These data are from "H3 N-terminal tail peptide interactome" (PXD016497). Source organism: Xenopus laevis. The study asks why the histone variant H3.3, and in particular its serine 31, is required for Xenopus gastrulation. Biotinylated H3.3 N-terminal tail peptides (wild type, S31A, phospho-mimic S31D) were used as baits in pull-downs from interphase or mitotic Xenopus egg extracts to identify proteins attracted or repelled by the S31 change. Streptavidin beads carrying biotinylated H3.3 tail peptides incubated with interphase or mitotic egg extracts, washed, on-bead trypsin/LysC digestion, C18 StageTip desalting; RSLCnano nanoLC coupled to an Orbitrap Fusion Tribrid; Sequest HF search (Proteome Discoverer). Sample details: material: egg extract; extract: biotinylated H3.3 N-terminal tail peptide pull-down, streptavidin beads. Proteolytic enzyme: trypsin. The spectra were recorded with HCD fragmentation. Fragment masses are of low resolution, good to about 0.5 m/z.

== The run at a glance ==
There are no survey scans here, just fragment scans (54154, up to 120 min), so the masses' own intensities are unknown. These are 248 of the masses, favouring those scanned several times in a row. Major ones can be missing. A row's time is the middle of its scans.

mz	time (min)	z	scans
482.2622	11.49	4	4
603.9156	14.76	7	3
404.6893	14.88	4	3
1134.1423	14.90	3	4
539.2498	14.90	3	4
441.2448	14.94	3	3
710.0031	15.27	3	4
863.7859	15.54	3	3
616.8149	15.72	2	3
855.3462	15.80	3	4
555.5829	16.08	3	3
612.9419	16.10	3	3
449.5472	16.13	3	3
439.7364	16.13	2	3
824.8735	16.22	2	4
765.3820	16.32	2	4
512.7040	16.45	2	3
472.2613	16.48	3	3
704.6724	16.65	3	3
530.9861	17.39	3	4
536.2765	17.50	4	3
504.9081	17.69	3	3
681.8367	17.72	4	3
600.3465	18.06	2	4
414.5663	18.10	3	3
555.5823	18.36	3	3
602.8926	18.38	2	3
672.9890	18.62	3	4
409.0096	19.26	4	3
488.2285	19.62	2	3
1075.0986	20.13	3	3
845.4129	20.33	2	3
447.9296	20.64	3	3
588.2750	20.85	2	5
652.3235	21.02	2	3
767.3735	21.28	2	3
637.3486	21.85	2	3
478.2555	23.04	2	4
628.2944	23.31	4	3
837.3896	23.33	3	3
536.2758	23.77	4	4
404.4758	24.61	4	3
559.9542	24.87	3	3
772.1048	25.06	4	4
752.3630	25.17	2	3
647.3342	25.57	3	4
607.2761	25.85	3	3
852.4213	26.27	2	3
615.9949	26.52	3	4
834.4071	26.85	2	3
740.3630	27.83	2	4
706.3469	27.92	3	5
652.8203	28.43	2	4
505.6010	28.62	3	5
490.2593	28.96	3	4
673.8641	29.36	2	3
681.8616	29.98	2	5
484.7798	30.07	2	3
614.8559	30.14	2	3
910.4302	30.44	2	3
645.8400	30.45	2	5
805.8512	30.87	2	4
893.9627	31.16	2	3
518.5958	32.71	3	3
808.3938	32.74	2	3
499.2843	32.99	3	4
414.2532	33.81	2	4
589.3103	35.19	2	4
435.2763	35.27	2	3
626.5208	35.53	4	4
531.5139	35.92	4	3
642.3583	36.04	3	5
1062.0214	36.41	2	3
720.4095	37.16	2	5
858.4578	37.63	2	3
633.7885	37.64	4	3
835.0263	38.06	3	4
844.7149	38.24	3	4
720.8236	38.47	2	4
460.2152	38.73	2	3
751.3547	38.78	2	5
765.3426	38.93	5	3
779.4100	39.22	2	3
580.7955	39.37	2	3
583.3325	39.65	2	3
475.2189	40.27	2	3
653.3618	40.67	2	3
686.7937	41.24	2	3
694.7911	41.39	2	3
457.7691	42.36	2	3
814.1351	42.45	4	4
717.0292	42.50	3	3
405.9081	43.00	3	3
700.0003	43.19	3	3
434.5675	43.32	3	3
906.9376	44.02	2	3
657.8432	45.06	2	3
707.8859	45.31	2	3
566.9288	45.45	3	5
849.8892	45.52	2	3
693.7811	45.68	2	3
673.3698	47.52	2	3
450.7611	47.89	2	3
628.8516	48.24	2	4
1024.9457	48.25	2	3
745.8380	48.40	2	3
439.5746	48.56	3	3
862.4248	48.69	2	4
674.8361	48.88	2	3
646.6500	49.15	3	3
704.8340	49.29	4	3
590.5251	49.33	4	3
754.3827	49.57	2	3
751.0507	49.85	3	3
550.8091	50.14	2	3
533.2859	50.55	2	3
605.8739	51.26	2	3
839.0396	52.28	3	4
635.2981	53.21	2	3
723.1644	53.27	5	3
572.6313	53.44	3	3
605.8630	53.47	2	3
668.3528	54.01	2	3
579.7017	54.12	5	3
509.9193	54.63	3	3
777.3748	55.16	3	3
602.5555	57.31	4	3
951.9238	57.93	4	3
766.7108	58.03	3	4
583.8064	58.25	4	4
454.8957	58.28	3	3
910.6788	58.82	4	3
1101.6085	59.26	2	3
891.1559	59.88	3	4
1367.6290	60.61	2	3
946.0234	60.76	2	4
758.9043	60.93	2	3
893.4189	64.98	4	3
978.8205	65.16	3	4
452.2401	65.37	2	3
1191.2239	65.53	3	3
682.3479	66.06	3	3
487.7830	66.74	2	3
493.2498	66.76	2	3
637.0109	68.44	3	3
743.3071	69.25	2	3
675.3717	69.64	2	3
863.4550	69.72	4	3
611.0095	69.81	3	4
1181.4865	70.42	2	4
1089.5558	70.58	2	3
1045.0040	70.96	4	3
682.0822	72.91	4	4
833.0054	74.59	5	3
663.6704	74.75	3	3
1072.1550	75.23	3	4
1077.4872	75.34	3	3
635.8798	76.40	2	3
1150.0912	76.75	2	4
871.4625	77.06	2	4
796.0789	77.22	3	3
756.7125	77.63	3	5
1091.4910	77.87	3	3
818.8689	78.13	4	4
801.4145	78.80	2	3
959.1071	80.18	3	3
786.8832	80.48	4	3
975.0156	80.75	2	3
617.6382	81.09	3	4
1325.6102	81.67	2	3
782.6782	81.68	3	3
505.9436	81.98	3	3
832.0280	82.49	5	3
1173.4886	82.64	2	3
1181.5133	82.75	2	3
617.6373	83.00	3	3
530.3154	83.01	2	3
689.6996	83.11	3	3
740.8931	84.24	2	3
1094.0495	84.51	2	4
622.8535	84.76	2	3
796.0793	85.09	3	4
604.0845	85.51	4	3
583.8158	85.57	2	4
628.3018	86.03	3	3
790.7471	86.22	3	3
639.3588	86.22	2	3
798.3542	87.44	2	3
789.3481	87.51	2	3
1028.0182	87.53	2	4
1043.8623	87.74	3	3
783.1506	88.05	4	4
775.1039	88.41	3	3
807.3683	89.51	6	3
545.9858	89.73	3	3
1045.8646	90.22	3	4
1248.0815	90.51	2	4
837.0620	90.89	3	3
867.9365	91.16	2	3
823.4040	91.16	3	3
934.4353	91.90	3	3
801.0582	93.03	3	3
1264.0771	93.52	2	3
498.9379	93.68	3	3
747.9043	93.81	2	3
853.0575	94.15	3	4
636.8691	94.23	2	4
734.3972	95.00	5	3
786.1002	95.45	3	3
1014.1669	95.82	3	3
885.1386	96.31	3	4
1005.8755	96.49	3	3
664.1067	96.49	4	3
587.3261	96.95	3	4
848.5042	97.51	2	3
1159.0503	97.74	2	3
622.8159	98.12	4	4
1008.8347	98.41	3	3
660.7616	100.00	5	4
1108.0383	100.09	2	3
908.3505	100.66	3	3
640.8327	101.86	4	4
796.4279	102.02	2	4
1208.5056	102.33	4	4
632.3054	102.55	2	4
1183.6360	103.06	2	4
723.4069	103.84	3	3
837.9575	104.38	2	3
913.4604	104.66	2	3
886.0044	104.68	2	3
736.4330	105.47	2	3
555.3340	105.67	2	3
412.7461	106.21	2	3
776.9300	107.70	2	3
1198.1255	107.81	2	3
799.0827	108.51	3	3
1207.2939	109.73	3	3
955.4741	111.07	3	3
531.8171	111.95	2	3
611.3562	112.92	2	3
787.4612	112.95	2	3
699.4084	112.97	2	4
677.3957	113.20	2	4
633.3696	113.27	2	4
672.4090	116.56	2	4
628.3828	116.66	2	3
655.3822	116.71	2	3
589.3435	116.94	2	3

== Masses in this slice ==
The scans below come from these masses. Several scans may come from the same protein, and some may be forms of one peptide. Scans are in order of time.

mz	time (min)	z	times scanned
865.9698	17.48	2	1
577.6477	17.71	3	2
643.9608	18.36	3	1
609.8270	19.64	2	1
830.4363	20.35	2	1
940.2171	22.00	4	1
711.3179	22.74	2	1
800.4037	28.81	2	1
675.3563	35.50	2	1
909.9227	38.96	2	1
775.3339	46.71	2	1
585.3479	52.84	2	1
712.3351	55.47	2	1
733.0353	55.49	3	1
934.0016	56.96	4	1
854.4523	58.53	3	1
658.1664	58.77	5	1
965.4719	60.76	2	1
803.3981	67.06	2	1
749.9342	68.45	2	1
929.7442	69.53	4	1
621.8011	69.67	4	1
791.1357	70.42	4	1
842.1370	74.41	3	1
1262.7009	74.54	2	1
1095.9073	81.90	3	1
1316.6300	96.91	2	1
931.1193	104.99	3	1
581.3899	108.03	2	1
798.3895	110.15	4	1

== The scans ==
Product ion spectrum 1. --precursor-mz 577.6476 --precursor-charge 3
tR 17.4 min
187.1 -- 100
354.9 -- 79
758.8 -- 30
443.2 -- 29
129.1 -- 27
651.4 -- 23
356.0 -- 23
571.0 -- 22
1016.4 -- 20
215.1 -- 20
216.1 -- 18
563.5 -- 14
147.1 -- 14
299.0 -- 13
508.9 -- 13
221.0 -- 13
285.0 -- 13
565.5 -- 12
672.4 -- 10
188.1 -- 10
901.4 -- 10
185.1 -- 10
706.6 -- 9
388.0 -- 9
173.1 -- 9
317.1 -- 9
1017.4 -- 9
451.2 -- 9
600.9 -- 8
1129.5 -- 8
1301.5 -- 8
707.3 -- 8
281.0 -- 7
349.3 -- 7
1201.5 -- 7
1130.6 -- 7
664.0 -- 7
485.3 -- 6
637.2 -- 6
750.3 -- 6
Match: TLSQTAIDTQTKPQAK
ID confidence: almost certain, 99%
Explained peaks:
y_1-H2O: 129.1
y_1: 147.1
a_2: 187.1
b_2: 215.1
y_4: 443.2
y_8 2+: 451.2
y_9 2+: 508.9
y_10 2+: 565.5
y_11 2+: 600.9
y_12 2+: 651.4
y_6: 672.4
y_13-H2O 2+: 706.6
y_14 2+: 758.8
y_8: 901.4
y_9: 1016.4
y_9 iso1: 1017.4
y_10: 1129.5
y_10 iso1: 1130.6
y_12: 1301.5

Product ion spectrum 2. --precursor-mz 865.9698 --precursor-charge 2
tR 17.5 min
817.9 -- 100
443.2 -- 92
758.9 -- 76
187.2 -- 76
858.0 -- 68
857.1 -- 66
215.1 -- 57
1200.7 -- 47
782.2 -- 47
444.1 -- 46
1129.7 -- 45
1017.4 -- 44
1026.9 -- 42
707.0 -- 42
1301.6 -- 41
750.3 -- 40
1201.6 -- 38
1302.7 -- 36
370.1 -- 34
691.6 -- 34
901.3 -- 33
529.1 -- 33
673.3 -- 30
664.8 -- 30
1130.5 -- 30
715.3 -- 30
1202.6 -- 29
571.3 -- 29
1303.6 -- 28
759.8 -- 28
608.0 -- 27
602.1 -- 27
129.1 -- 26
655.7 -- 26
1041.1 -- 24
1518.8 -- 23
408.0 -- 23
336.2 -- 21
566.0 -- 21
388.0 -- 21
Same neutral mass as scan 1, at another charge and at about the same time. Shared peaks include scan 1's b_2, y_4, y_8, y_10, y_12 and y_14 2+.
Match: TLSQTAIDTQTKPQAK
ID confidence: almost certain, 99%
Explained peaks:
y_1-H2O: 129.1
a_2: 187.2
b_2: 215.1
y_4: 443.2
y_5: 571.3
b_6: 602.1
b_7: 715.3
y_14 2+: 758.9
prec-H2O 2+: 857.1
prec-NH3 2+: 858.0
y_8: 901.3
y_10: 1129.7
y_11: 1200.7
y_11 iso1: 1201.6
y_12: 1301.6
y_12 iso1: 1302.7

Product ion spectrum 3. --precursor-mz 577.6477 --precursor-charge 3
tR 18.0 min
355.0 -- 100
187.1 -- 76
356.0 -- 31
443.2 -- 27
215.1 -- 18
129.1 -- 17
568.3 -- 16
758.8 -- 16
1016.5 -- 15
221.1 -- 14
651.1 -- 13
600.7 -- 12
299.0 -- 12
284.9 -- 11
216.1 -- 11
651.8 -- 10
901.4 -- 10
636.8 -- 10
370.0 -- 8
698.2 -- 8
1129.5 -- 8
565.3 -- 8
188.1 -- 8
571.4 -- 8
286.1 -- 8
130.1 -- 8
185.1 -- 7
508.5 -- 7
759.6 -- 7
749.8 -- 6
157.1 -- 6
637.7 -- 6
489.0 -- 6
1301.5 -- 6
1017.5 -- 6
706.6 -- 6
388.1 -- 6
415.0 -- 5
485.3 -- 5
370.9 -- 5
The same precursor as scan 1. The peaks in common include scan 1's y_8, y_9, y_10, y_10 2+, y_11 2+, y_12, y_12 2+ and y_14 2+.
Match: TLSQTAIDTQTKPQAK
ID confidence: almost certain, 99%
Explained peaks:
a_2: 187.1
b_2: 215.1
y_4: 443.2
y_10 2+: 565.3
y_5: 571.4
y_11 2+: 600.7
y_12 2+: 651.1
b_7-NH3: 698.2
y_14-H2O 2+: 749.8
y_14 2+: 758.8
y_8: 901.4
y_9: 1016.5
y_9 iso1: 1017.5
y_10: 1129.5
y_12: 1301.5

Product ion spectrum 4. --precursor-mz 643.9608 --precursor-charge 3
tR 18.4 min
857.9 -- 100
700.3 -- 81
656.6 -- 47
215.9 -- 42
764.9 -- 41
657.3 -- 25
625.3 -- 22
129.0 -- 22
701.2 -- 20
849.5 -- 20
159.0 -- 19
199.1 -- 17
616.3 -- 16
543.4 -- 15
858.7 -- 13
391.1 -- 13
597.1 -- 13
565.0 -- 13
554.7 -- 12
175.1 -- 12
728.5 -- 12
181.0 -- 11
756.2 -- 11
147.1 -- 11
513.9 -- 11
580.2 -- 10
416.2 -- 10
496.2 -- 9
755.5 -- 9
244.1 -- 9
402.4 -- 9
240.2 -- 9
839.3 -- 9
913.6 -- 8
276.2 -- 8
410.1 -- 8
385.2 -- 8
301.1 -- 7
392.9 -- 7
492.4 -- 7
Match: SQWESPSPAPSNRDSER
ID confidence: highly likely, 90%
Explained peaks:
imm(W): 159.0
y_1: 175.1
b_2-NH3: 199.1
b_2: 215.9
b_3-NH3: 385.2
y_3: 391.1
y_10 2+: 565.0
y_12 2+: 656.6
y_13 2+: 700.3
y_14 2+: 764.9
y_15 2+: 857.9

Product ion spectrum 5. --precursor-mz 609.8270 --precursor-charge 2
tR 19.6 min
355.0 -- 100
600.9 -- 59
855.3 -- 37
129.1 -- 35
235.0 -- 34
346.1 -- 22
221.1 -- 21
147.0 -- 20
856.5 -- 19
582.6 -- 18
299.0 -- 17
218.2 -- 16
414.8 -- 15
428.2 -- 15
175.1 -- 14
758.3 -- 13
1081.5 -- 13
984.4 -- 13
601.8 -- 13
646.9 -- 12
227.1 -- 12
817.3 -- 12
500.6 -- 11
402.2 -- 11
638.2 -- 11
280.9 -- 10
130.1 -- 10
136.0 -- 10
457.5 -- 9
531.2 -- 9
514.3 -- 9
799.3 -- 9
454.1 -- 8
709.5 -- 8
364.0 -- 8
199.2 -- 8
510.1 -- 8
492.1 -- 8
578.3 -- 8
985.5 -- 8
Match: HPEPGAVELAAK
ID confidence: almost certain, 99%
Explained peaks:
y_1-H2O: 129.1
y_1: 147.0
y_2: 218.2
b_2: 235.0
b_3-H2O: 346.1
b_3: 364.0
y_4: 402.2
y_9 2+: 428.2
y_5-NH3: 514.3
y_5: 531.2
prec-H2O 2+: 600.9
y_8: 758.3
b_8-H2O: 799.3
b_8: 817.3
y_9: 855.3
y_9 iso1: 856.5
y_10: 984.4
y_10 iso1: 985.5
y_11: 1081.5

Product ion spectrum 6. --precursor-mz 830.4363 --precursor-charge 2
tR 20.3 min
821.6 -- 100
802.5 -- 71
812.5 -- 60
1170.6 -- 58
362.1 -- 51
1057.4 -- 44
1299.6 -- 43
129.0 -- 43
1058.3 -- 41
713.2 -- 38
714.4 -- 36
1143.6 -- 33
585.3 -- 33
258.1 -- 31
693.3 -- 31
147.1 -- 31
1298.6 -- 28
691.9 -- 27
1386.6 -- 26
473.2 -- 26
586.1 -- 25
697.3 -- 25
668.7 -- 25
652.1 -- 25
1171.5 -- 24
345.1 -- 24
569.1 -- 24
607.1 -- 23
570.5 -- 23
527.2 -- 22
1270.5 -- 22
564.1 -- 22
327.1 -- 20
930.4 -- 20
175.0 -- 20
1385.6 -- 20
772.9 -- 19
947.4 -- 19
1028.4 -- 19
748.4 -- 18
Match: ETNRVLESQLQSQK
ID confidence: almost certain, 99%
Explained peaks:
y_1-H2O: 129.0
y_1: 147.1
y_2-NH3: 258.1
b_3-H2O: 327.1
b_3: 345.1
y_3: 362.1
a_4 or y_4-NH3: 473.2
y_5-H2O: 585.3
b_12 2+: 693.3
b_6: 713.2
prec-H2O 2+: 821.6
y_8-NH3: 930.4
y_8: 947.4
b_9: 1057.4
b_10: 1170.6
b_10 iso1: 1171.5
b_11: 1298.6
b_12: 1385.6

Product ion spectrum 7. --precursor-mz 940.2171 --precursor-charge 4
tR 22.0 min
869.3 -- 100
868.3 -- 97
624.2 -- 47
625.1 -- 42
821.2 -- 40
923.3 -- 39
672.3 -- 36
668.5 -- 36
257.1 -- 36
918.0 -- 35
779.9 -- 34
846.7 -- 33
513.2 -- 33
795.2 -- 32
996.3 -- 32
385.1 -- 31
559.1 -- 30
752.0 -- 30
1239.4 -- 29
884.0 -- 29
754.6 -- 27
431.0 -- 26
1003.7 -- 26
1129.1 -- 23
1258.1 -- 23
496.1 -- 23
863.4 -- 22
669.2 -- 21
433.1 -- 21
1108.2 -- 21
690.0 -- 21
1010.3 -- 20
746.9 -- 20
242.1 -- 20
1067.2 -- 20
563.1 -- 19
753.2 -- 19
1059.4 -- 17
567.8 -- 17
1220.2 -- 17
Match: LQQQQQQQQQQQQQQQQQQQSQQPVLQQQR
ID confidence: highly likely, 90%
Explained peaks:
b_2: 242.1
y_3: 431.0
y_4: 559.1
y_5: 672.3
y_7: 868.3
y_8: 996.3
b_8: 1010.3

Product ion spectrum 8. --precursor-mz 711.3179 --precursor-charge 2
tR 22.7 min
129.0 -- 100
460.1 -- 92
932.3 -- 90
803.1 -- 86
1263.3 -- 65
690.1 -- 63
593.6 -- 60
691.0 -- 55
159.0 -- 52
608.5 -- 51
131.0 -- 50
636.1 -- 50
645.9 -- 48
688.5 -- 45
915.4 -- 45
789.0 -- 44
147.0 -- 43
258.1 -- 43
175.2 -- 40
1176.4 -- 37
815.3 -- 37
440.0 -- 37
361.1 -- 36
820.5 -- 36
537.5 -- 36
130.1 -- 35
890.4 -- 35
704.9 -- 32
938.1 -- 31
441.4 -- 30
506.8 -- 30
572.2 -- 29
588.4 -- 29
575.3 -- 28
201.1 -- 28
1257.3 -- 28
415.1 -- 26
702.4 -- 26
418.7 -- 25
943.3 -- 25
Match: SASDEELETPTDK
ID confidence: almost certain, 99%
Explained peaks:
y_1-H2O: 129.0
a_2: 131.0
y_1: 147.0
b_2: 159.0
b_4: 361.1
y_4: 460.1
y_10 2+: 588.4
y_6: 690.1
prec-H2O 2+: 702.4
y_8: 932.3
y_10: 1176.4
b_12-H2O: 1257.3
y_11: 1263.3

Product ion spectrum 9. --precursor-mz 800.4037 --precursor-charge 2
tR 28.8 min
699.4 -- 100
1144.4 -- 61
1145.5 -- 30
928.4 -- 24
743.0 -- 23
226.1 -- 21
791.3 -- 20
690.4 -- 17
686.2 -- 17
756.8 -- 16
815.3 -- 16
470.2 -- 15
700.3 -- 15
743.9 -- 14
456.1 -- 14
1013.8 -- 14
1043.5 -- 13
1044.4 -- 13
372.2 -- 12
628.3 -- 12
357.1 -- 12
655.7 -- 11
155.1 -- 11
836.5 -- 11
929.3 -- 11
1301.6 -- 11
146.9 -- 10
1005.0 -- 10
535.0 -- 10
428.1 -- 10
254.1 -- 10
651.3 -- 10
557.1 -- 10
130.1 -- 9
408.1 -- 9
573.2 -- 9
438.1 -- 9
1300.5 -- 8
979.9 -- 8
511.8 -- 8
Match: DSPGVTDLEASRPQK
ID confidence: almost certain, 99%
Explained peaks:
y_1: 146.9
b_4: 357.1
y_3: 372.2
y_7 2+: 408.1
a_5: 428.1
b_5-H2O: 438.1
b_5: 456.1
b_6: 557.1
y_6: 686.2
y_13-H2O 2+: 690.4
y_13 2+: 699.4
y_14 2+: 743.0
prec-H2O 2+: 791.3
y_7: 815.3
y_8: 928.4
y_8 iso1: 929.3
y_9: 1043.5
y_10: 1144.4
y_10 iso1: 1145.5
y_12: 1300.5

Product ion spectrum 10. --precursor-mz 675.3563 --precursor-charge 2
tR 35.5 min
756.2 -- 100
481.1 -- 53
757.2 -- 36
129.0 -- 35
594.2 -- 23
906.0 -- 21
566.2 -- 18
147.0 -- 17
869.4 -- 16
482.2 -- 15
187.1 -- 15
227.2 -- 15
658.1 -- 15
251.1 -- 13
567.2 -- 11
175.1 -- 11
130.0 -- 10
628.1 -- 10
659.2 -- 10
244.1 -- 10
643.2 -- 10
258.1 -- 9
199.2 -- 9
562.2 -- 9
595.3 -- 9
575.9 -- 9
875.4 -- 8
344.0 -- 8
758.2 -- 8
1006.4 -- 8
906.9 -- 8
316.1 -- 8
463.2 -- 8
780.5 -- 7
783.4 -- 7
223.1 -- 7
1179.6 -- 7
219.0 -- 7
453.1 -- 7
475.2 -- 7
Match: [Acetyl]-TTVHIPPSAQEK
ID confidence: almost certain, 99%
Explained peaks:
y_1-H2O: 129.0
y_1: 147.0
b_2-H2O: 227.2
y_2-H2O: 258.1
a_3: 316.1
b_3: 344.0
a_4: 453.1
b_4-H2O: 463.2
y_4: 475.2
b_4: 481.1
b_4 iso1: 482.2
y_5: 562.2
a_5: 566.2
b_5: 594.2
b_5 iso1: 595.3
y_7: 756.2
y_7 iso1: 757.2
y_8: 869.4
b_8: 875.4
y_9: 1006.4

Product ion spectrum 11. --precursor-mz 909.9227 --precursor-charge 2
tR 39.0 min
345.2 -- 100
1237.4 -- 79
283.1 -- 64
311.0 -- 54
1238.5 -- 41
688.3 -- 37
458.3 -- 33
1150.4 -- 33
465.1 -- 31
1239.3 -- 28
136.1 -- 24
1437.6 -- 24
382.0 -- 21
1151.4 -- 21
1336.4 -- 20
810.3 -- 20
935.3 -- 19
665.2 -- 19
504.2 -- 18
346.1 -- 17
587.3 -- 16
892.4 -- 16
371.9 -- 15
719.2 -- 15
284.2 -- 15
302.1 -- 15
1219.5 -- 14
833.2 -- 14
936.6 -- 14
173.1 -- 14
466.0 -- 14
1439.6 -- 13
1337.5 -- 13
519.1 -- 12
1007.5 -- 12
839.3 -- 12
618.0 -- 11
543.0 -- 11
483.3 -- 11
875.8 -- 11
Match: YFATVSGSASETNVEEK
ID confidence: almost certain, 99%
Explained peaks:
a_2: 283.1
b_2: 311.0
b_3: 382.0
b_4-H2O: 465.1
b_4: 483.3
y_4: 504.2
y_5: 618.0
y_6: 719.2
y_8: 935.3
y_11: 1150.4
y_11 iso1: 1151.4
y_12: 1237.4
y_12 iso1: 1238.5
y_13: 1336.4
y_13 iso1: 1337.5
y_14: 1437.6

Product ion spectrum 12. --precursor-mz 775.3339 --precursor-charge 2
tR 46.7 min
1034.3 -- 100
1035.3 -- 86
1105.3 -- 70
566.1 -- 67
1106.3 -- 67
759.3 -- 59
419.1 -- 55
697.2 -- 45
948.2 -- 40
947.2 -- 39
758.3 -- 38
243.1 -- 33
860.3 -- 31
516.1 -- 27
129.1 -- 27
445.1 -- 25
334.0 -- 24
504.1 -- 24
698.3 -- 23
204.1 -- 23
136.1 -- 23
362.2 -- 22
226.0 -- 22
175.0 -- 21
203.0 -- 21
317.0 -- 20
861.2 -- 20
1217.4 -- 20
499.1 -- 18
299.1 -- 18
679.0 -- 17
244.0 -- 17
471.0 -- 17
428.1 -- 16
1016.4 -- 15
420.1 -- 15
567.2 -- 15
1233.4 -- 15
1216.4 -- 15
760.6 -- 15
Match: DSNQASSYMFGGTGK
ID confidence: almost certain, 99%
Explained peaks:
y_1-H2O: 129.1
imm(Y): 136.1
a_2: 175.0
b_2: 203.0
y_2: 204.1
b_3-H2O: 299.1
b_3: 317.0
y_4: 362.2
y_5: 419.1
y_5 iso1: 420.1
b_4-NH3: 428.1
b_4: 445.1
b_5-NH3: 499.1
b_5: 516.1
y_6: 566.1
y_6 iso1: 567.2
y_7: 697.2
y_7 iso1: 698.3
y_8: 860.3
y_8 iso1: 861.2
y_9: 947.2
y_10-H2O: 1016.4
y_10: 1034.3
y_11: 1105.3
y_12-NH3: 1216.4
a_12: 1217.4
y_12: 1233.4

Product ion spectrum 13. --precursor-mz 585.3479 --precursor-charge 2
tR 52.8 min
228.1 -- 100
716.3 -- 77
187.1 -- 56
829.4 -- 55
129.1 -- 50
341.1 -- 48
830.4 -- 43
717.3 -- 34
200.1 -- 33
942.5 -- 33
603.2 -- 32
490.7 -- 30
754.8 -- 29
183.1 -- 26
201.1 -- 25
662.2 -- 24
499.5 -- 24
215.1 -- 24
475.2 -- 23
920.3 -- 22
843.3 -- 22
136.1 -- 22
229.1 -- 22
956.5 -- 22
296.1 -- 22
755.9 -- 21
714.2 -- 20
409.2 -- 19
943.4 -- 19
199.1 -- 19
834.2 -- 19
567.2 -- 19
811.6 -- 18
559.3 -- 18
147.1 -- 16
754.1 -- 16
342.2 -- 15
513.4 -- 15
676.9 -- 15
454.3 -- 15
Match: LNLLIQEQAK
ID confidence: almost certain, 99%
Explained peaks:
y_1-H2O: 129.1
y_1: 147.1
a_2: 200.1
b_2: 228.1
b_3: 341.1
b_4: 454.3
y_4: 475.2
b_5: 567.2
y_5: 603.2
y_6: 716.3
y_6 iso1: 717.3
y_7: 829.4
y_8: 942.5
y_8 iso1: 943.4

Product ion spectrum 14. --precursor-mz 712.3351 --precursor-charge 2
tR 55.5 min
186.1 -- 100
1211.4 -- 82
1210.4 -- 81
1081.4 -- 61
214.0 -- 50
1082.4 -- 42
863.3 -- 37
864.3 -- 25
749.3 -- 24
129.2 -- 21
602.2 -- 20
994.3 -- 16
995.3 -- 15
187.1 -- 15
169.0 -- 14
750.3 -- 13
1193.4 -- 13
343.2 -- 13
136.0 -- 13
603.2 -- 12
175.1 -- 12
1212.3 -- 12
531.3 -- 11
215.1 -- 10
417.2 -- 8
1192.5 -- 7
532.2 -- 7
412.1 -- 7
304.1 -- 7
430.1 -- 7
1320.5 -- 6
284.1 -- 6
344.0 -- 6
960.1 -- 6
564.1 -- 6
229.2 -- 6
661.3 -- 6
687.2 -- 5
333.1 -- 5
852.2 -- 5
Match: NVESMNFANIER
ID confidence: almost certain, 99%
Explained peaks:
y_1: 175.1
a_2: 186.1
b_2: 214.0
y_2: 304.1
b_3: 343.2
b_4-H2O: 412.1
y_3: 417.2
b_4: 430.1
y_4: 531.3
y_5: 602.2
y_6: 749.3
y_6 iso1: 750.3
y_7: 863.3
y_7 iso1: 864.3
y_8: 994.3
y_9: 1081.4
y_9 iso1: 1082.4
y_10-H2O: 1192.5
y_10-NH3: 1193.4
y_10: 1210.4

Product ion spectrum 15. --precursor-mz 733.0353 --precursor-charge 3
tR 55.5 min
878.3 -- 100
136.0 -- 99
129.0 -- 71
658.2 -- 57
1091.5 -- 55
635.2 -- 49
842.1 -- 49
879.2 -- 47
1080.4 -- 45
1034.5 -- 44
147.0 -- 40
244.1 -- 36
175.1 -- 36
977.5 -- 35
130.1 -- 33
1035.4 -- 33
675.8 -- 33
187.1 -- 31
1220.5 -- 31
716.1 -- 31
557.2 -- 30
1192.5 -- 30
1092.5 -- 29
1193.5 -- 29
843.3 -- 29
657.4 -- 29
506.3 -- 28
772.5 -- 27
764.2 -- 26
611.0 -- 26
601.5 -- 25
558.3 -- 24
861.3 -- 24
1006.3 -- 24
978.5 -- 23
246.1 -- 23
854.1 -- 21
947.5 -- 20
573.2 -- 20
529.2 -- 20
Match: TARVETPSYTGGVNEEFLAR
ID confidence: almost certain, 99%
Explained peaks:
imm(Y): 136.0
y_1: 175.1
y_2: 246.1
y_4: 506.3
a_5: 529.2
b_5: 557.2
b_11-H2O 2+: 573.2
b_12 2+: 611.0
y_5: 635.2
b_6: 658.2
y_18 3+: 675.8
y_6: 764.2
b_8: 842.1
b_8 iso1: 843.3
y_7-NH3: 861.3
y_7: 878.3
y_7 iso1: 879.2
y_8: 977.5
y_8 iso1: 978.5
y_9: 1034.5
y_9 iso1: 1035.4
y_10: 1091.5
y_10 iso1: 1092.5
y_11: 1192.5
b_12: 1220.5

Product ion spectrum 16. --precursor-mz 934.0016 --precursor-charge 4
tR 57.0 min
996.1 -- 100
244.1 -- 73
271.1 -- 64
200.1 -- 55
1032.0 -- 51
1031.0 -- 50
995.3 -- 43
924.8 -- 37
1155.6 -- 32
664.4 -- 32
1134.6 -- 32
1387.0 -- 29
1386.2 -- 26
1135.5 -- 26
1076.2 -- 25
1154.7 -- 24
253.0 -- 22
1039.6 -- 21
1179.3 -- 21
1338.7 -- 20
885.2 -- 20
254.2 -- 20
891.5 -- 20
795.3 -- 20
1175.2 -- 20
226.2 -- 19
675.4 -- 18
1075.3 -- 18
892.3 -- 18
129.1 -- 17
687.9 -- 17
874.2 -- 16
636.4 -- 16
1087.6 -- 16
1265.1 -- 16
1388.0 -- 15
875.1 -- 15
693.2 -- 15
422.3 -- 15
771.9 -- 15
Match: QAAPAAPLKNPPASASSIAPQTWQGSAPNKPAAQAIPK
ID confidence: highly likely, 90%
Explained peaks:
y_1-H2O: 129.1
b_2: 200.1
y_2-H2O: 226.2
y_2: 244.1
b_3-H2O: 253.0
b_3: 271.1
b_5-NH3: 422.3
y_19 3+: 664.4
y_14 2+: 675.4
y_20 3+: 687.9
y_8: 795.3
y_27 3+: 892.3
y_28 3+: 924.8
y_19 2+: 995.3
y_20 2+: 1031.0
y_32 3+: 1075.3
y_21 2+: 1087.6
y_11: 1134.6
y_11 iso1: 1135.5
b_26 2+: 1265.1
y_28 2+: 1386.2

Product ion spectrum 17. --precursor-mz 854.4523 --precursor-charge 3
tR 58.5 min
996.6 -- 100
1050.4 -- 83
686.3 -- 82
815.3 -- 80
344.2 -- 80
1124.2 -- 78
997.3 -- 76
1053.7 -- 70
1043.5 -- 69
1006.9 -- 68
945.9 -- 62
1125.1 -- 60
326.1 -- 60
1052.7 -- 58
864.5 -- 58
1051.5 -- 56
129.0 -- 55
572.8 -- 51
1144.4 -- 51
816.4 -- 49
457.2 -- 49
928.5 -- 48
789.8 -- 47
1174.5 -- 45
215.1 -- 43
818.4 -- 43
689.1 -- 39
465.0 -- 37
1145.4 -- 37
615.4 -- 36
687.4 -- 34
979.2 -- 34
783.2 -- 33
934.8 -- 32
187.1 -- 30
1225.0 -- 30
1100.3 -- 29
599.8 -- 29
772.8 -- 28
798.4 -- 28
Compared with scan 9, this peptide measures about 961.54 Da heavier. Recurring here: scan 9's y_6, y_7, y_8, y_9 and y_10.
Match: LTELLTYKDSPGVTDLEASRPQK
ID confidence: almost certain, 99%
Explained peaks:
y_1-H2O: 129.0
a_2: 187.1
b_2: 215.1
b_3-H2O: 326.1
b_3: 344.2
b_4: 457.2
y_10 2+: 572.8
y_5: 615.4
y_6: 686.3
y_6 iso1: 687.4
y_21 3+: 783.2
y_7-NH3: 798.4
y_7: 815.3
y_7 iso1: 816.4
y_16 2+: 864.5
y_8: 928.5
y_17 2+: 945.9
y_18 2+: 996.6
y_9: 1043.5
y_10: 1144.4
y_10 iso1: 1145.4
y_21 2+: 1174.5
y_22 2+: 1225.0

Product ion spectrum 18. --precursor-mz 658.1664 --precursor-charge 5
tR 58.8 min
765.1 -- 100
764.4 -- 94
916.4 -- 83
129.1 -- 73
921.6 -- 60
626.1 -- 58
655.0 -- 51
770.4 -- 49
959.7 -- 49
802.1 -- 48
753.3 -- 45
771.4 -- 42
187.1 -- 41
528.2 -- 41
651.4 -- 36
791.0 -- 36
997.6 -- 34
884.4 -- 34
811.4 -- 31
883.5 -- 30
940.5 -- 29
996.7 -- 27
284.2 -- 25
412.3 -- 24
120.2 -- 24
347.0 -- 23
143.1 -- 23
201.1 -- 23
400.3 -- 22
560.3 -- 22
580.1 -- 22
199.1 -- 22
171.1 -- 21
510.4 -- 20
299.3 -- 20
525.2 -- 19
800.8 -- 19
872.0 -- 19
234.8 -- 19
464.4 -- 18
Match: KGIIIPERETLFNSLANHQEIINQQRPK
ID confidence: highly likely, 90%
Explained peaks:
imm(F): 120.2
y_1-H2O: 129.1
b_3: 299.3
y_3: 400.3
b_4: 412.3
y_4-H2O: 510.4
b_5: 525.2
y_4: 528.2
b_11 2+: 626.1
y_6: 770.4
b_14-H2O 2+: 791.0
b_21 3+: 802.1
y_7: 883.5
y_23 3+: 921.6
b_17-H2O 2+ or b_17-NH3 2+: 940.5
y_8: 996.7

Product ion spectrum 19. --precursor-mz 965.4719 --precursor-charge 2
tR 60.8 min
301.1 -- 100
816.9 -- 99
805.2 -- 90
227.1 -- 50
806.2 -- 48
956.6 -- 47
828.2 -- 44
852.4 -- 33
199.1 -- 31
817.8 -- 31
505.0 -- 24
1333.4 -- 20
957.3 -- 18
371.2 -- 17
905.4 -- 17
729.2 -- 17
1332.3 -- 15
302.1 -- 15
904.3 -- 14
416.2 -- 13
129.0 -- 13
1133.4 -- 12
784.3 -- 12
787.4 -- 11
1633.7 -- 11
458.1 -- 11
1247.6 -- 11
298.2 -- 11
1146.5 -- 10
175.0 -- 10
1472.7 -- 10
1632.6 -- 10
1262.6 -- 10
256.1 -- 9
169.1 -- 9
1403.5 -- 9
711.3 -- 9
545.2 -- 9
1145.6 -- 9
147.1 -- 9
Match: LIAPGTDETQVPYEDPGK
ID confidence: almost certain, 99%
Explained peaks:
y_1-H2O: 129.0
y_1: 147.1
a_2: 199.1
b_2: 227.1
b_3: 298.2
y_3: 301.1
y_4: 416.2
y_5: 545.2
y_7: 805.2
y_7 iso1: 806.2
y_15 2+: 816.9
y_16 2+: 852.4
y_8: 904.3
prec-H2O 2+: 956.6
prec-NH3 2+: 957.3
y_10: 1133.4
y_11: 1262.6
y_15: 1632.6
y_15 iso1: 1633.7

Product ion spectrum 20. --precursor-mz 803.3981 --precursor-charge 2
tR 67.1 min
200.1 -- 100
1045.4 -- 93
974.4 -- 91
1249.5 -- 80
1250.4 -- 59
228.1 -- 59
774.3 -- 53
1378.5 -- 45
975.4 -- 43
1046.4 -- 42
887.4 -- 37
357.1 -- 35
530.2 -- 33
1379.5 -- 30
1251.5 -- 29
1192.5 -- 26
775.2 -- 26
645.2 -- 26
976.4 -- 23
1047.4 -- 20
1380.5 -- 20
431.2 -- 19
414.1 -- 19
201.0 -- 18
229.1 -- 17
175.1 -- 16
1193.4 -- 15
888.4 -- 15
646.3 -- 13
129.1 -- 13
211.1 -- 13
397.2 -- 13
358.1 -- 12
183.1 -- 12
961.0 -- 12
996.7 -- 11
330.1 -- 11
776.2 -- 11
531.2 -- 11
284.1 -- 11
Match: NLEGFASIEDVQQR
ID confidence: almost certain, 99%
Explained peaks:
y_1: 175.1
a_2: 200.1
b_2-NH3: 211.1
b_2: 228.1
b_3: 357.1
b_3 iso1: 358.1
b_4-NH3: 397.2
b_4: 414.1
y_3: 431.2
y_4: 530.2
y_4 iso1: 531.2
y_5: 645.2
y_5 iso1: 646.3
y_6: 774.3
y_6 iso1: 775.2
y_7: 887.4
y_7 iso1: 888.4
y_8: 974.4
y_8 iso1: 975.4
y_9: 1045.4
y_9 iso1: 1046.4
y_10: 1192.5
y_10 iso1: 1193.4
y_11: 1249.5
y_11 iso1: 1250.4
y_12: 1378.5
y_12 iso1: 1379.5

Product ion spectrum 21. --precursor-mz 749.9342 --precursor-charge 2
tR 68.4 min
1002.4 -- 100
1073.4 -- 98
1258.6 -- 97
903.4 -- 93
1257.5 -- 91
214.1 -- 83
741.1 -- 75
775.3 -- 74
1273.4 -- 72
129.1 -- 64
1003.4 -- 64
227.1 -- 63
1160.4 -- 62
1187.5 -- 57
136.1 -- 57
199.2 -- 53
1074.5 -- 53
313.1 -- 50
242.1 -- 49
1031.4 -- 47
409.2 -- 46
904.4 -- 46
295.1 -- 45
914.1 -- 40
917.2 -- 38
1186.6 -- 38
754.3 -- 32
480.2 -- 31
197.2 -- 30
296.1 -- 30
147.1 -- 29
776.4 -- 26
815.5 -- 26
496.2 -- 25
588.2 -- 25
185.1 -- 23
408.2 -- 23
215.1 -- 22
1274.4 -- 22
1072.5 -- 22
Match: QIALAVQSTELAVR
ID confidence: highly likely, 90%
Explained peaks:
a_2: 214.1
b_2: 242.1
b_3-H2O: 295.1
b_3: 313.1
b_4-H2O: 408.2
b_4-NH3: 409.2
b_5-NH3: 480.2
prec-H2O 2+: 741.1
y_7: 775.3
y_7 iso1: 776.4
y_8: 903.4
y_8 iso1: 904.4
y_9: 1002.4
y_9 iso1: 1003.4
y_10: 1073.4
y_10 iso1: 1074.5
y_11: 1186.6
y_12: 1257.5

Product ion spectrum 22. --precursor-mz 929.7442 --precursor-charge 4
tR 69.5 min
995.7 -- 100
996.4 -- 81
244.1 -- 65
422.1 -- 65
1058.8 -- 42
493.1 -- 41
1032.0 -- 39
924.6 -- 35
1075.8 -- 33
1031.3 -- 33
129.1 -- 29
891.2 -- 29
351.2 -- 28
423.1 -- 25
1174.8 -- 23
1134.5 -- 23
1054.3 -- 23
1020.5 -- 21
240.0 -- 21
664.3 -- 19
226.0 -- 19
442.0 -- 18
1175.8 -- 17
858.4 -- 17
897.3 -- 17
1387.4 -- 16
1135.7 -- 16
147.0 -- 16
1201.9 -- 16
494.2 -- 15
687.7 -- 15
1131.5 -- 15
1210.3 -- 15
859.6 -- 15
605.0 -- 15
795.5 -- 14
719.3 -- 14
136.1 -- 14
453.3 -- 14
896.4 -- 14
Relative to scan 16, this peptide measures about 17.03 Da lighter. Recurring here: scan 16's y_2, y_8, y_11, y_19 2+, y_19 3+, y_20 2+, y_20 3+ and y_28 3+.
Match: [Gln->pyro-Glu]-QAAPAAPLKNPPASASSIAPQTWQGSAPNKPAAQAIPK
ID confidence: highly likely, 90%
Explained peaks:
y_1-H2O: 129.1
y_1: 147.0
a_3 or y_2-H2O: 226.0
y_2: 244.1
b_4: 351.2
b_5: 422.1
b_5 iso1: 423.1
b_6: 493.1
b_6 iso1: 494.2
y_19 3+: 664.3
y_20 3+: 687.7
y_8: 795.5
y_28 3+: 924.6
y_19 2+: 995.7
y_10-NH3: 1020.5
y_20 2+: 1031.3
b_33 3+: 1054.3
y_22 2+: 1131.5
y_11: 1134.5
y_11 iso1: 1135.7
y_23 2+: 1174.8
y_24 2+: 1210.3

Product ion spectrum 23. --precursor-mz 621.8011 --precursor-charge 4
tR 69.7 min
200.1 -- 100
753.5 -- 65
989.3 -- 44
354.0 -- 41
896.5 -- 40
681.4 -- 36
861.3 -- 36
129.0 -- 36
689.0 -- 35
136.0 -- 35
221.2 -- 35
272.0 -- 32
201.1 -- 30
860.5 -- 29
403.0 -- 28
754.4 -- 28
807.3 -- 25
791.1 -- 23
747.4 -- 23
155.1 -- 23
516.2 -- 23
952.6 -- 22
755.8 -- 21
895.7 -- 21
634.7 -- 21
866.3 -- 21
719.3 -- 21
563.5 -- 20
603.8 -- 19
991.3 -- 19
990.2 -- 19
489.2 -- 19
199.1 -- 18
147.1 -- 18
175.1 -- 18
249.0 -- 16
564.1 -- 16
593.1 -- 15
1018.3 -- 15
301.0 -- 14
Match: NITDHLATLESYHQDETLMPR
ID confidence: almost certain, 99%
Explained peaks:
imm(Y): 136.0
a_2: 200.1
y_2: 272.0
a_3: 301.0
y_3: 403.0
y_4: 516.2
b_5-NH3: 564.1
y_11 2+: 689.0
y_18 3+: 719.3
y_12 2+: 753.5
y_14 2+: 860.5
y_7: 861.3
b_8: 866.3
y_15 2+: 895.7
y_16 2+: 952.6
y_8: 989.3
y_8 iso1: 990.2

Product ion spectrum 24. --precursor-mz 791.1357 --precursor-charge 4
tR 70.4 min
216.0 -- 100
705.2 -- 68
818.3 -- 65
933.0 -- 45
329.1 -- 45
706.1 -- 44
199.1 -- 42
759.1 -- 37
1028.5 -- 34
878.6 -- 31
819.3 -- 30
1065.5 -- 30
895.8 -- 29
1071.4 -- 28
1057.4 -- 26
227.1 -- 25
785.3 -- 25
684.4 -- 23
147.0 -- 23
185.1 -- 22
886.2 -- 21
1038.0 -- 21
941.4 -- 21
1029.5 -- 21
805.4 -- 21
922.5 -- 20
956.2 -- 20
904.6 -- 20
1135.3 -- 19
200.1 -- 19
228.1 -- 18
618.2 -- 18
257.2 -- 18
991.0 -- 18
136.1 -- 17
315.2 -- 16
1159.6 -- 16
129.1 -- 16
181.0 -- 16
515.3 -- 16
Match: SQLVSQMEAIPHKDTMTESMVLSEDVQK
ID confidence: highly likely, 90%
Explained peaks:
y_1-H2O or y_2-H2O 2+: 129.1
y_1: 147.0
b_2: 216.0
y_2-H2O: 257.2
b_3: 329.1
b_5: 515.3
y_5: 618.2
y_6: 705.2
y_7: 818.3
y_7 iso1: 819.3
y_18 2+: 1038.0
b_19 2+: 1057.4

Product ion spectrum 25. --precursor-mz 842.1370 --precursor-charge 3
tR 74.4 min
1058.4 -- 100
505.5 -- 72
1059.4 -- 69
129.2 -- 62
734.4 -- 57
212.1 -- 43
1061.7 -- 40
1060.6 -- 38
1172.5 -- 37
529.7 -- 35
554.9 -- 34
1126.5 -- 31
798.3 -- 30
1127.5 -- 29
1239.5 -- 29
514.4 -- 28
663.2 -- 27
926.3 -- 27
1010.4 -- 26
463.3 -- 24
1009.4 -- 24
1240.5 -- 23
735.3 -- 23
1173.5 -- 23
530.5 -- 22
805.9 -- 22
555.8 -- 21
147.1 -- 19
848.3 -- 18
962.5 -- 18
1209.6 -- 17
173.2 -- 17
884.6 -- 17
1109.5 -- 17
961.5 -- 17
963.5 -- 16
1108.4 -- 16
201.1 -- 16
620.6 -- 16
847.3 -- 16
Match: ALKEENIQTVLINPNIATVQTSK
ID confidence: almost certain, 99%
Explained peaks:
y_1: 147.1
y_4: 463.3
b_9 2+: 514.4
y_10 2+: 529.7
b_11 2+: 620.6
y_6: 663.2
y_7: 734.4
y_7 iso1: 735.3
b_7: 798.3
y_8: 847.3
b_8: 926.3
y_9: 961.5
b_9-H2O: 1009.4
b_9-NH3: 1010.4
y_10: 1058.4
y_10 iso1: 1059.4
b_10-H2O: 1108.4
b_10-NH3: 1109.5
b_10: 1126.5
y_11: 1172.5
y_11 iso1: 1173.5
b_11: 1239.5
b_11 iso1: 1240.5

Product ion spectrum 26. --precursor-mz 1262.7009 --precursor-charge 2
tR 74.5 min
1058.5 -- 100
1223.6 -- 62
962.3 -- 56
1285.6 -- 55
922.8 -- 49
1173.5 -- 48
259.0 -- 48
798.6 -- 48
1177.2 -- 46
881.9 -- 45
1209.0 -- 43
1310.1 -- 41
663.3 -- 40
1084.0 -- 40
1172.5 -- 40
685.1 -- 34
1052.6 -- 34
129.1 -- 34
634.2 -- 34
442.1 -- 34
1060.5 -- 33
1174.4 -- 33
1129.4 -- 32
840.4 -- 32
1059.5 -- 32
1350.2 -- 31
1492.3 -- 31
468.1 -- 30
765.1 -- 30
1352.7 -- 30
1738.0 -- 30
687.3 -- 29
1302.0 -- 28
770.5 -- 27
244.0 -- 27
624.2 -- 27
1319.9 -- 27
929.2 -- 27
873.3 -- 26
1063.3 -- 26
Same neutral mass as scan 25, at another charge and at about the same time. The peaks in common include scan 25's b_7, y_6, y_10 and y_11.
Match: ALKEENIQTVLINPNIATVQTSK
ID confidence: highly likely, 90%
Explained peaks:
y_1-H2O: 129.1
b_4: 442.1
y_6: 663.3
b_6: 685.1
a_7: 770.5
b_7: 798.6
y_10: 1058.5
y_10 iso1: 1059.5
y_11: 1172.5
y_12: 1285.6
b_12: 1352.7

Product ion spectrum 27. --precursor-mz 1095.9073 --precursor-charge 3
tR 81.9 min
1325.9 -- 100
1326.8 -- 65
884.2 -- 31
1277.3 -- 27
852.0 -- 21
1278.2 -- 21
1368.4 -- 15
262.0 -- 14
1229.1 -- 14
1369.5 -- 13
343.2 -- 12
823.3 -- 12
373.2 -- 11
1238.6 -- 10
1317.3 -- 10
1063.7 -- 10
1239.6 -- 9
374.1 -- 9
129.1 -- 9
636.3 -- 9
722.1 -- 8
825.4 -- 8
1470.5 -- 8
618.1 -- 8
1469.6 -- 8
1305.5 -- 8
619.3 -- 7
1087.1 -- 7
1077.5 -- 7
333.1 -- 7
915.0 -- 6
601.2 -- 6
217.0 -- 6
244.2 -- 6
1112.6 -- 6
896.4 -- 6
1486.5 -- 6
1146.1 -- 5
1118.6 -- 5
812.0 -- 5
Match: FNASDTPPPATISSAAALSFTPTSKPNATVPVK
ID confidence: highly likely, 90%
Explained peaks:
y_1-H2O: 129.1
b_2-H2O: 244.2
b_2: 262.0
b_3: 333.1
y_3: 343.2
b_6-H2O: 618.1
b_6: 636.3
y_8: 825.4
y_26 3+: 852.0
y_27 3+: 884.2
y_18 2+: 915.0
y_25 2+: 1229.1
y_12: 1238.6
y_12 iso1: 1239.6
y_26 2+: 1277.3
y_27 2+: 1325.9

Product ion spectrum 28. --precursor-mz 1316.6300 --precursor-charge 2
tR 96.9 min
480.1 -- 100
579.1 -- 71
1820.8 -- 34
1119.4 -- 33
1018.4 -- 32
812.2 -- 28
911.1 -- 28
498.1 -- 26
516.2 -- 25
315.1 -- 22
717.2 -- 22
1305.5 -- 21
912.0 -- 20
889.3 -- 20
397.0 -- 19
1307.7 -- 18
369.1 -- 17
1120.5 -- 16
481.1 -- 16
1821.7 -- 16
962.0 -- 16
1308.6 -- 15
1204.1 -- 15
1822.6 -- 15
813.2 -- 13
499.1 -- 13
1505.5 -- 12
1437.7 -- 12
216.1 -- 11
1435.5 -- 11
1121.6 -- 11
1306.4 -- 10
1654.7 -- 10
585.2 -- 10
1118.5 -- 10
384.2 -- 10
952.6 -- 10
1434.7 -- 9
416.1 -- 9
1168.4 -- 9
Match: [Gln->pyro-Glu]-QDAVTVNTPAFAESVTEGDVRWEK
ID confidence: almost certain, 99%
Explained peaks:
a_4: 369.1
b_4: 397.0
b_5-H2O: 480.1
b_5: 498.1
b_6-H2O: 579.1
y_5: 717.2
b_8: 812.2
b_8 iso1: 813.2
y_7: 889.3
y_16 2+: 911.1
y_8: 1018.4
y_20 2+: 1118.5
y_9: 1119.4
y_9 iso1: 1120.5
y_21 2+: 1168.4
y_11: 1305.5
y_11 iso1: 1306.4
prec-H2O 2+: 1307.7
y_12: 1434.7
y_13: 1505.5
y_16: 1820.8
y_16 iso1: 1821.7

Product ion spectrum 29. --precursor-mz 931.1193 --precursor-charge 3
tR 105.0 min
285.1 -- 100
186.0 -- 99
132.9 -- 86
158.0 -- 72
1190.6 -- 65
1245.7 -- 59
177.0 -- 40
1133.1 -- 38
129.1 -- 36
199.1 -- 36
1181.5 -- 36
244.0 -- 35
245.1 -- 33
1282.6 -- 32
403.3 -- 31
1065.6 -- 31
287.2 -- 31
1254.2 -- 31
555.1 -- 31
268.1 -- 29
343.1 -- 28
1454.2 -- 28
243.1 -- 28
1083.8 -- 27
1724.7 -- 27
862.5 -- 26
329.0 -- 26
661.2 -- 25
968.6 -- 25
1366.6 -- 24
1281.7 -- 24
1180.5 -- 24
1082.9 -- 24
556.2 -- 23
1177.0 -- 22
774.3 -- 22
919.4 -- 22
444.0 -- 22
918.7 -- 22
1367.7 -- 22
Match: NAVQDVNDVLDLEWDQYLEEKQK
ID confidence: almost certain, 99%
Explained peaks:
y_1-H2O: 129.1
a_2: 158.0
b_2: 186.0
b_3-NH3: 268.1
b_3: 285.1
y_3: 403.3
y_5: 661.2
y_6: 774.3
y_13 2+: 862.5
y_14 2+ or b_16-H2O 2+: 918.7
y_15 2+: 968.6
y_8: 1065.6
y_17 2+: 1082.9
y_9: 1180.5
y_20 2+: 1254.2
y_10: 1366.6
y_10 iso1: 1367.7

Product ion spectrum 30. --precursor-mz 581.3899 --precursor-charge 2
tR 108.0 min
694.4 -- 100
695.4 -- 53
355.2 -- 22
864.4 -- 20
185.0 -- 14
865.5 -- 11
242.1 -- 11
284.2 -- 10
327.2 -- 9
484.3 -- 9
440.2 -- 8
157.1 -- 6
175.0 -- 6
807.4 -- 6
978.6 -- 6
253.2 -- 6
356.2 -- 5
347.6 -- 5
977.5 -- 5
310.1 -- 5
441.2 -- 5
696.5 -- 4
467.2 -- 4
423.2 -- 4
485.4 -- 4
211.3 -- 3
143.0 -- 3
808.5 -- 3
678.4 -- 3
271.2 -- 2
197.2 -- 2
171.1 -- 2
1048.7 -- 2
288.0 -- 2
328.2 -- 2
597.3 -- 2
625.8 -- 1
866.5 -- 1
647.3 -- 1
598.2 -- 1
Match: LALGIPLPVLR
ID confidence: almost certain, 99%
Explained peaks:
y_1: 175.0
b_2: 185.0
y_2-NH3: 271.2
y_2: 288.0
a_4: 327.2
y_6 2+: 347.6
b_4: 355.2
b_4 iso1: 356.2
a_5: 440.2
y_4-NH3: 467.2
y_4: 484.3
y_4 iso1: 485.4
y_5: 597.3
b_7: 678.4
y_6: 694.4
y_6 iso1: 695.4
y_7: 807.4
y_7 iso1: 808.5
y_8: 864.4
y_8 iso1: 865.5
y_9: 977.5
y_10: 1048.7

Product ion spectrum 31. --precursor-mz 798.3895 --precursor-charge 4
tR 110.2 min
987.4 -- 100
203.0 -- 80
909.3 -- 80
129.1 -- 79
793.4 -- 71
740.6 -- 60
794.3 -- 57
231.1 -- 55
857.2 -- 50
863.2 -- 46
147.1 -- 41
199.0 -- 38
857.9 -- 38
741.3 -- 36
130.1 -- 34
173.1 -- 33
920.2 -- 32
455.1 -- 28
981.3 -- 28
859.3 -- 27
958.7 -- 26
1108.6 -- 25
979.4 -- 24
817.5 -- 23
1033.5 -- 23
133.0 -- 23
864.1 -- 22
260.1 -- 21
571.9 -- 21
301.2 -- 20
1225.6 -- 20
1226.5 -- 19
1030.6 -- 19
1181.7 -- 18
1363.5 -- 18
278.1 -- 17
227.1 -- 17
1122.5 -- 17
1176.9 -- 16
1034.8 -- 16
Match: TESDGLHSFFLEIKETTESLRGEFSAMK picked at isotope +1
ID confidence: highly likely, 90%
Explained peaks:
y_1-H2O: 129.1
y_1: 147.1
a_2: 203.0
b_2: 231.1
y_2-H2O: 260.1
y_2: 278.1
y_15 3+: 571.9
y_14 2+: 793.4
y_21 3+: 817.5
y_22 3+: 863.2
y_24 3+: 920.2
y_26-H2O 3+: 981.3
y_26 3+: 987.4
y_18 2+: 1034.8
y_19 2+ or y_10-NH3: 1108.6
y_21 2+: 1225.6
b_12: 1363.5

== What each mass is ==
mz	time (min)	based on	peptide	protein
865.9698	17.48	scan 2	TLSQTAIDTQTKPQAK	nup214.L
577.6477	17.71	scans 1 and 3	TLSQTAIDTQTKPQAK	nup214.L
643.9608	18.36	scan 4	SQWESPSPAPSNRDSER	dhx38.L
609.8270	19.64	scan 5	HPEPGAVELAAK	cad.L
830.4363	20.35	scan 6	ETNRVLESQLQSQK	Unconventional myosin-Va (A0A974D852)
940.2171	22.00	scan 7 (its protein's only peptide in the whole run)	LQQQQQQQQQQQQQQQQQQQSQQPVLQQQR	Integrator complex subunit 7 (A0A974CSL3) (rests on one peptide)
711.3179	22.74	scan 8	SASDEELETPTDK	cad.L
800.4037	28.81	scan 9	DSPGVTDLEASRPQK	cad.L
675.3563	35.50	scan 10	[Acetyl]-TTVHIPPSAQEK	psme1.L
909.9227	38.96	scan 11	YFATVSGSASETNVEEK	a variant or close relative of Unconventional myosin-Va (A0A974D852)
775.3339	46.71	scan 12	DSNQASSYMFGGTGK	nup214.L
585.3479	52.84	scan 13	LNLLIQEQAK	Unconventional myosin-Va (A0A974D852)
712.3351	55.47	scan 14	NVESMNFANIER	a variant or close relative of dlst.L
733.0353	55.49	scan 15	TARVETPSYTGGVNEEFLAR	dhx38.L
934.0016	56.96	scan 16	QAAPAAPLKNPPASASSIAPQTWQGSAPNKPAAQAIPK	nup214.L
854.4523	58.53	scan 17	LTELLTYKDSPGVTDLEASRPQK	cad.L
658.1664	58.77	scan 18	KGIIIPERETLFNSLANHQEIINQQRPK	nup214.L
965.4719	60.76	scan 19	LIAPGTDETQVPYEDPGK	cad.L
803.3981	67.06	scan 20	NLEGFASIEDVQQR	nup214.L
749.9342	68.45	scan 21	QIALAVQSTELAVR	cad.L
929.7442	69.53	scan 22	[Gln->pyro-Glu]-QAAPAAPLKNPPASASSIAPQTWQGSAPNKPAAQAIPK	nup214.L
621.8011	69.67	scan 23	NITDHLATLESYHQDETLMPR	cad.L
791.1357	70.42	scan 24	SQLVSQMEAIPHKDTMTESMVLSEDVQK	Unconventional myosin-Va (A0A974D852)
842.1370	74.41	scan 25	ALKEENIQTVLINPNIATVQTSK	cad.L
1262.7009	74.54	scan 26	ALKEENIQTVLINPNIATVQTSK	cad.L
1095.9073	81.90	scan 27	FNASDTPPPATISSAAALSFTPTSKPNATVPVK	nup214.L
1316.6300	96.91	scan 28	[Gln->pyro-Glu]-QDAVTVNTPAFAESVTEGDVRWEK	dlst.L
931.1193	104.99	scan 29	NAVQDVNDVLDLEWDQYLEEKQK	nup214.L
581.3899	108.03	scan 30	LALGIPLPVLR	cad.L
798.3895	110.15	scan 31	TESDGLHSFFLEIKETTESLRGEFSAMK picked at isotope +1	nup214.L

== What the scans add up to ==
- Scans 1, 2, 3, 12, 16, 18, 20, 22, 27, 29 and 31: 8 peptides of Nuclear pore complex protein Nup214 (nup214.L, Q9PVZ2). These scans cover residues 604-636, 746-773, 776-789, 827-849, 851-878, 918-933, 1165-1202 and 1258-1272 of its 2037 residues.
- Scans 4 and 15: 2 peptides of Pre-mRNA-splicing factor ATP-dependent RNA helicase PRP16 (dhx38.L, A0A1L8GKT5). These scans cover residues 104-123 and 229-245 of its 1231 residues.
- Scans 5, 8, 9, 17, 19, 21, 23, 25, 26 and 30: 9 peptides of Multifunctional protein CAD (cad.L, A0A8J1KQN7). These scans cover residues 141-158, 377-399, 426-448, 713-723, 801-813, 847-867, 882-895 and 2048-2059 of its 2248 residues.
- Scans 6, 11, 13 and 24: 4 peptides of Unconventional myosin-Va (XELAEV_18020637mg, A0A974D852) or of its close relatives.
- Scans 14 and 28: 2 peptides of Dihydrolipoyllysine-residue succinyltransferase component of 2-oxoglutarate dehydrogenase complex, mitochondrial (dlst.L, A0A8J0TJJ4) or of its close relatives.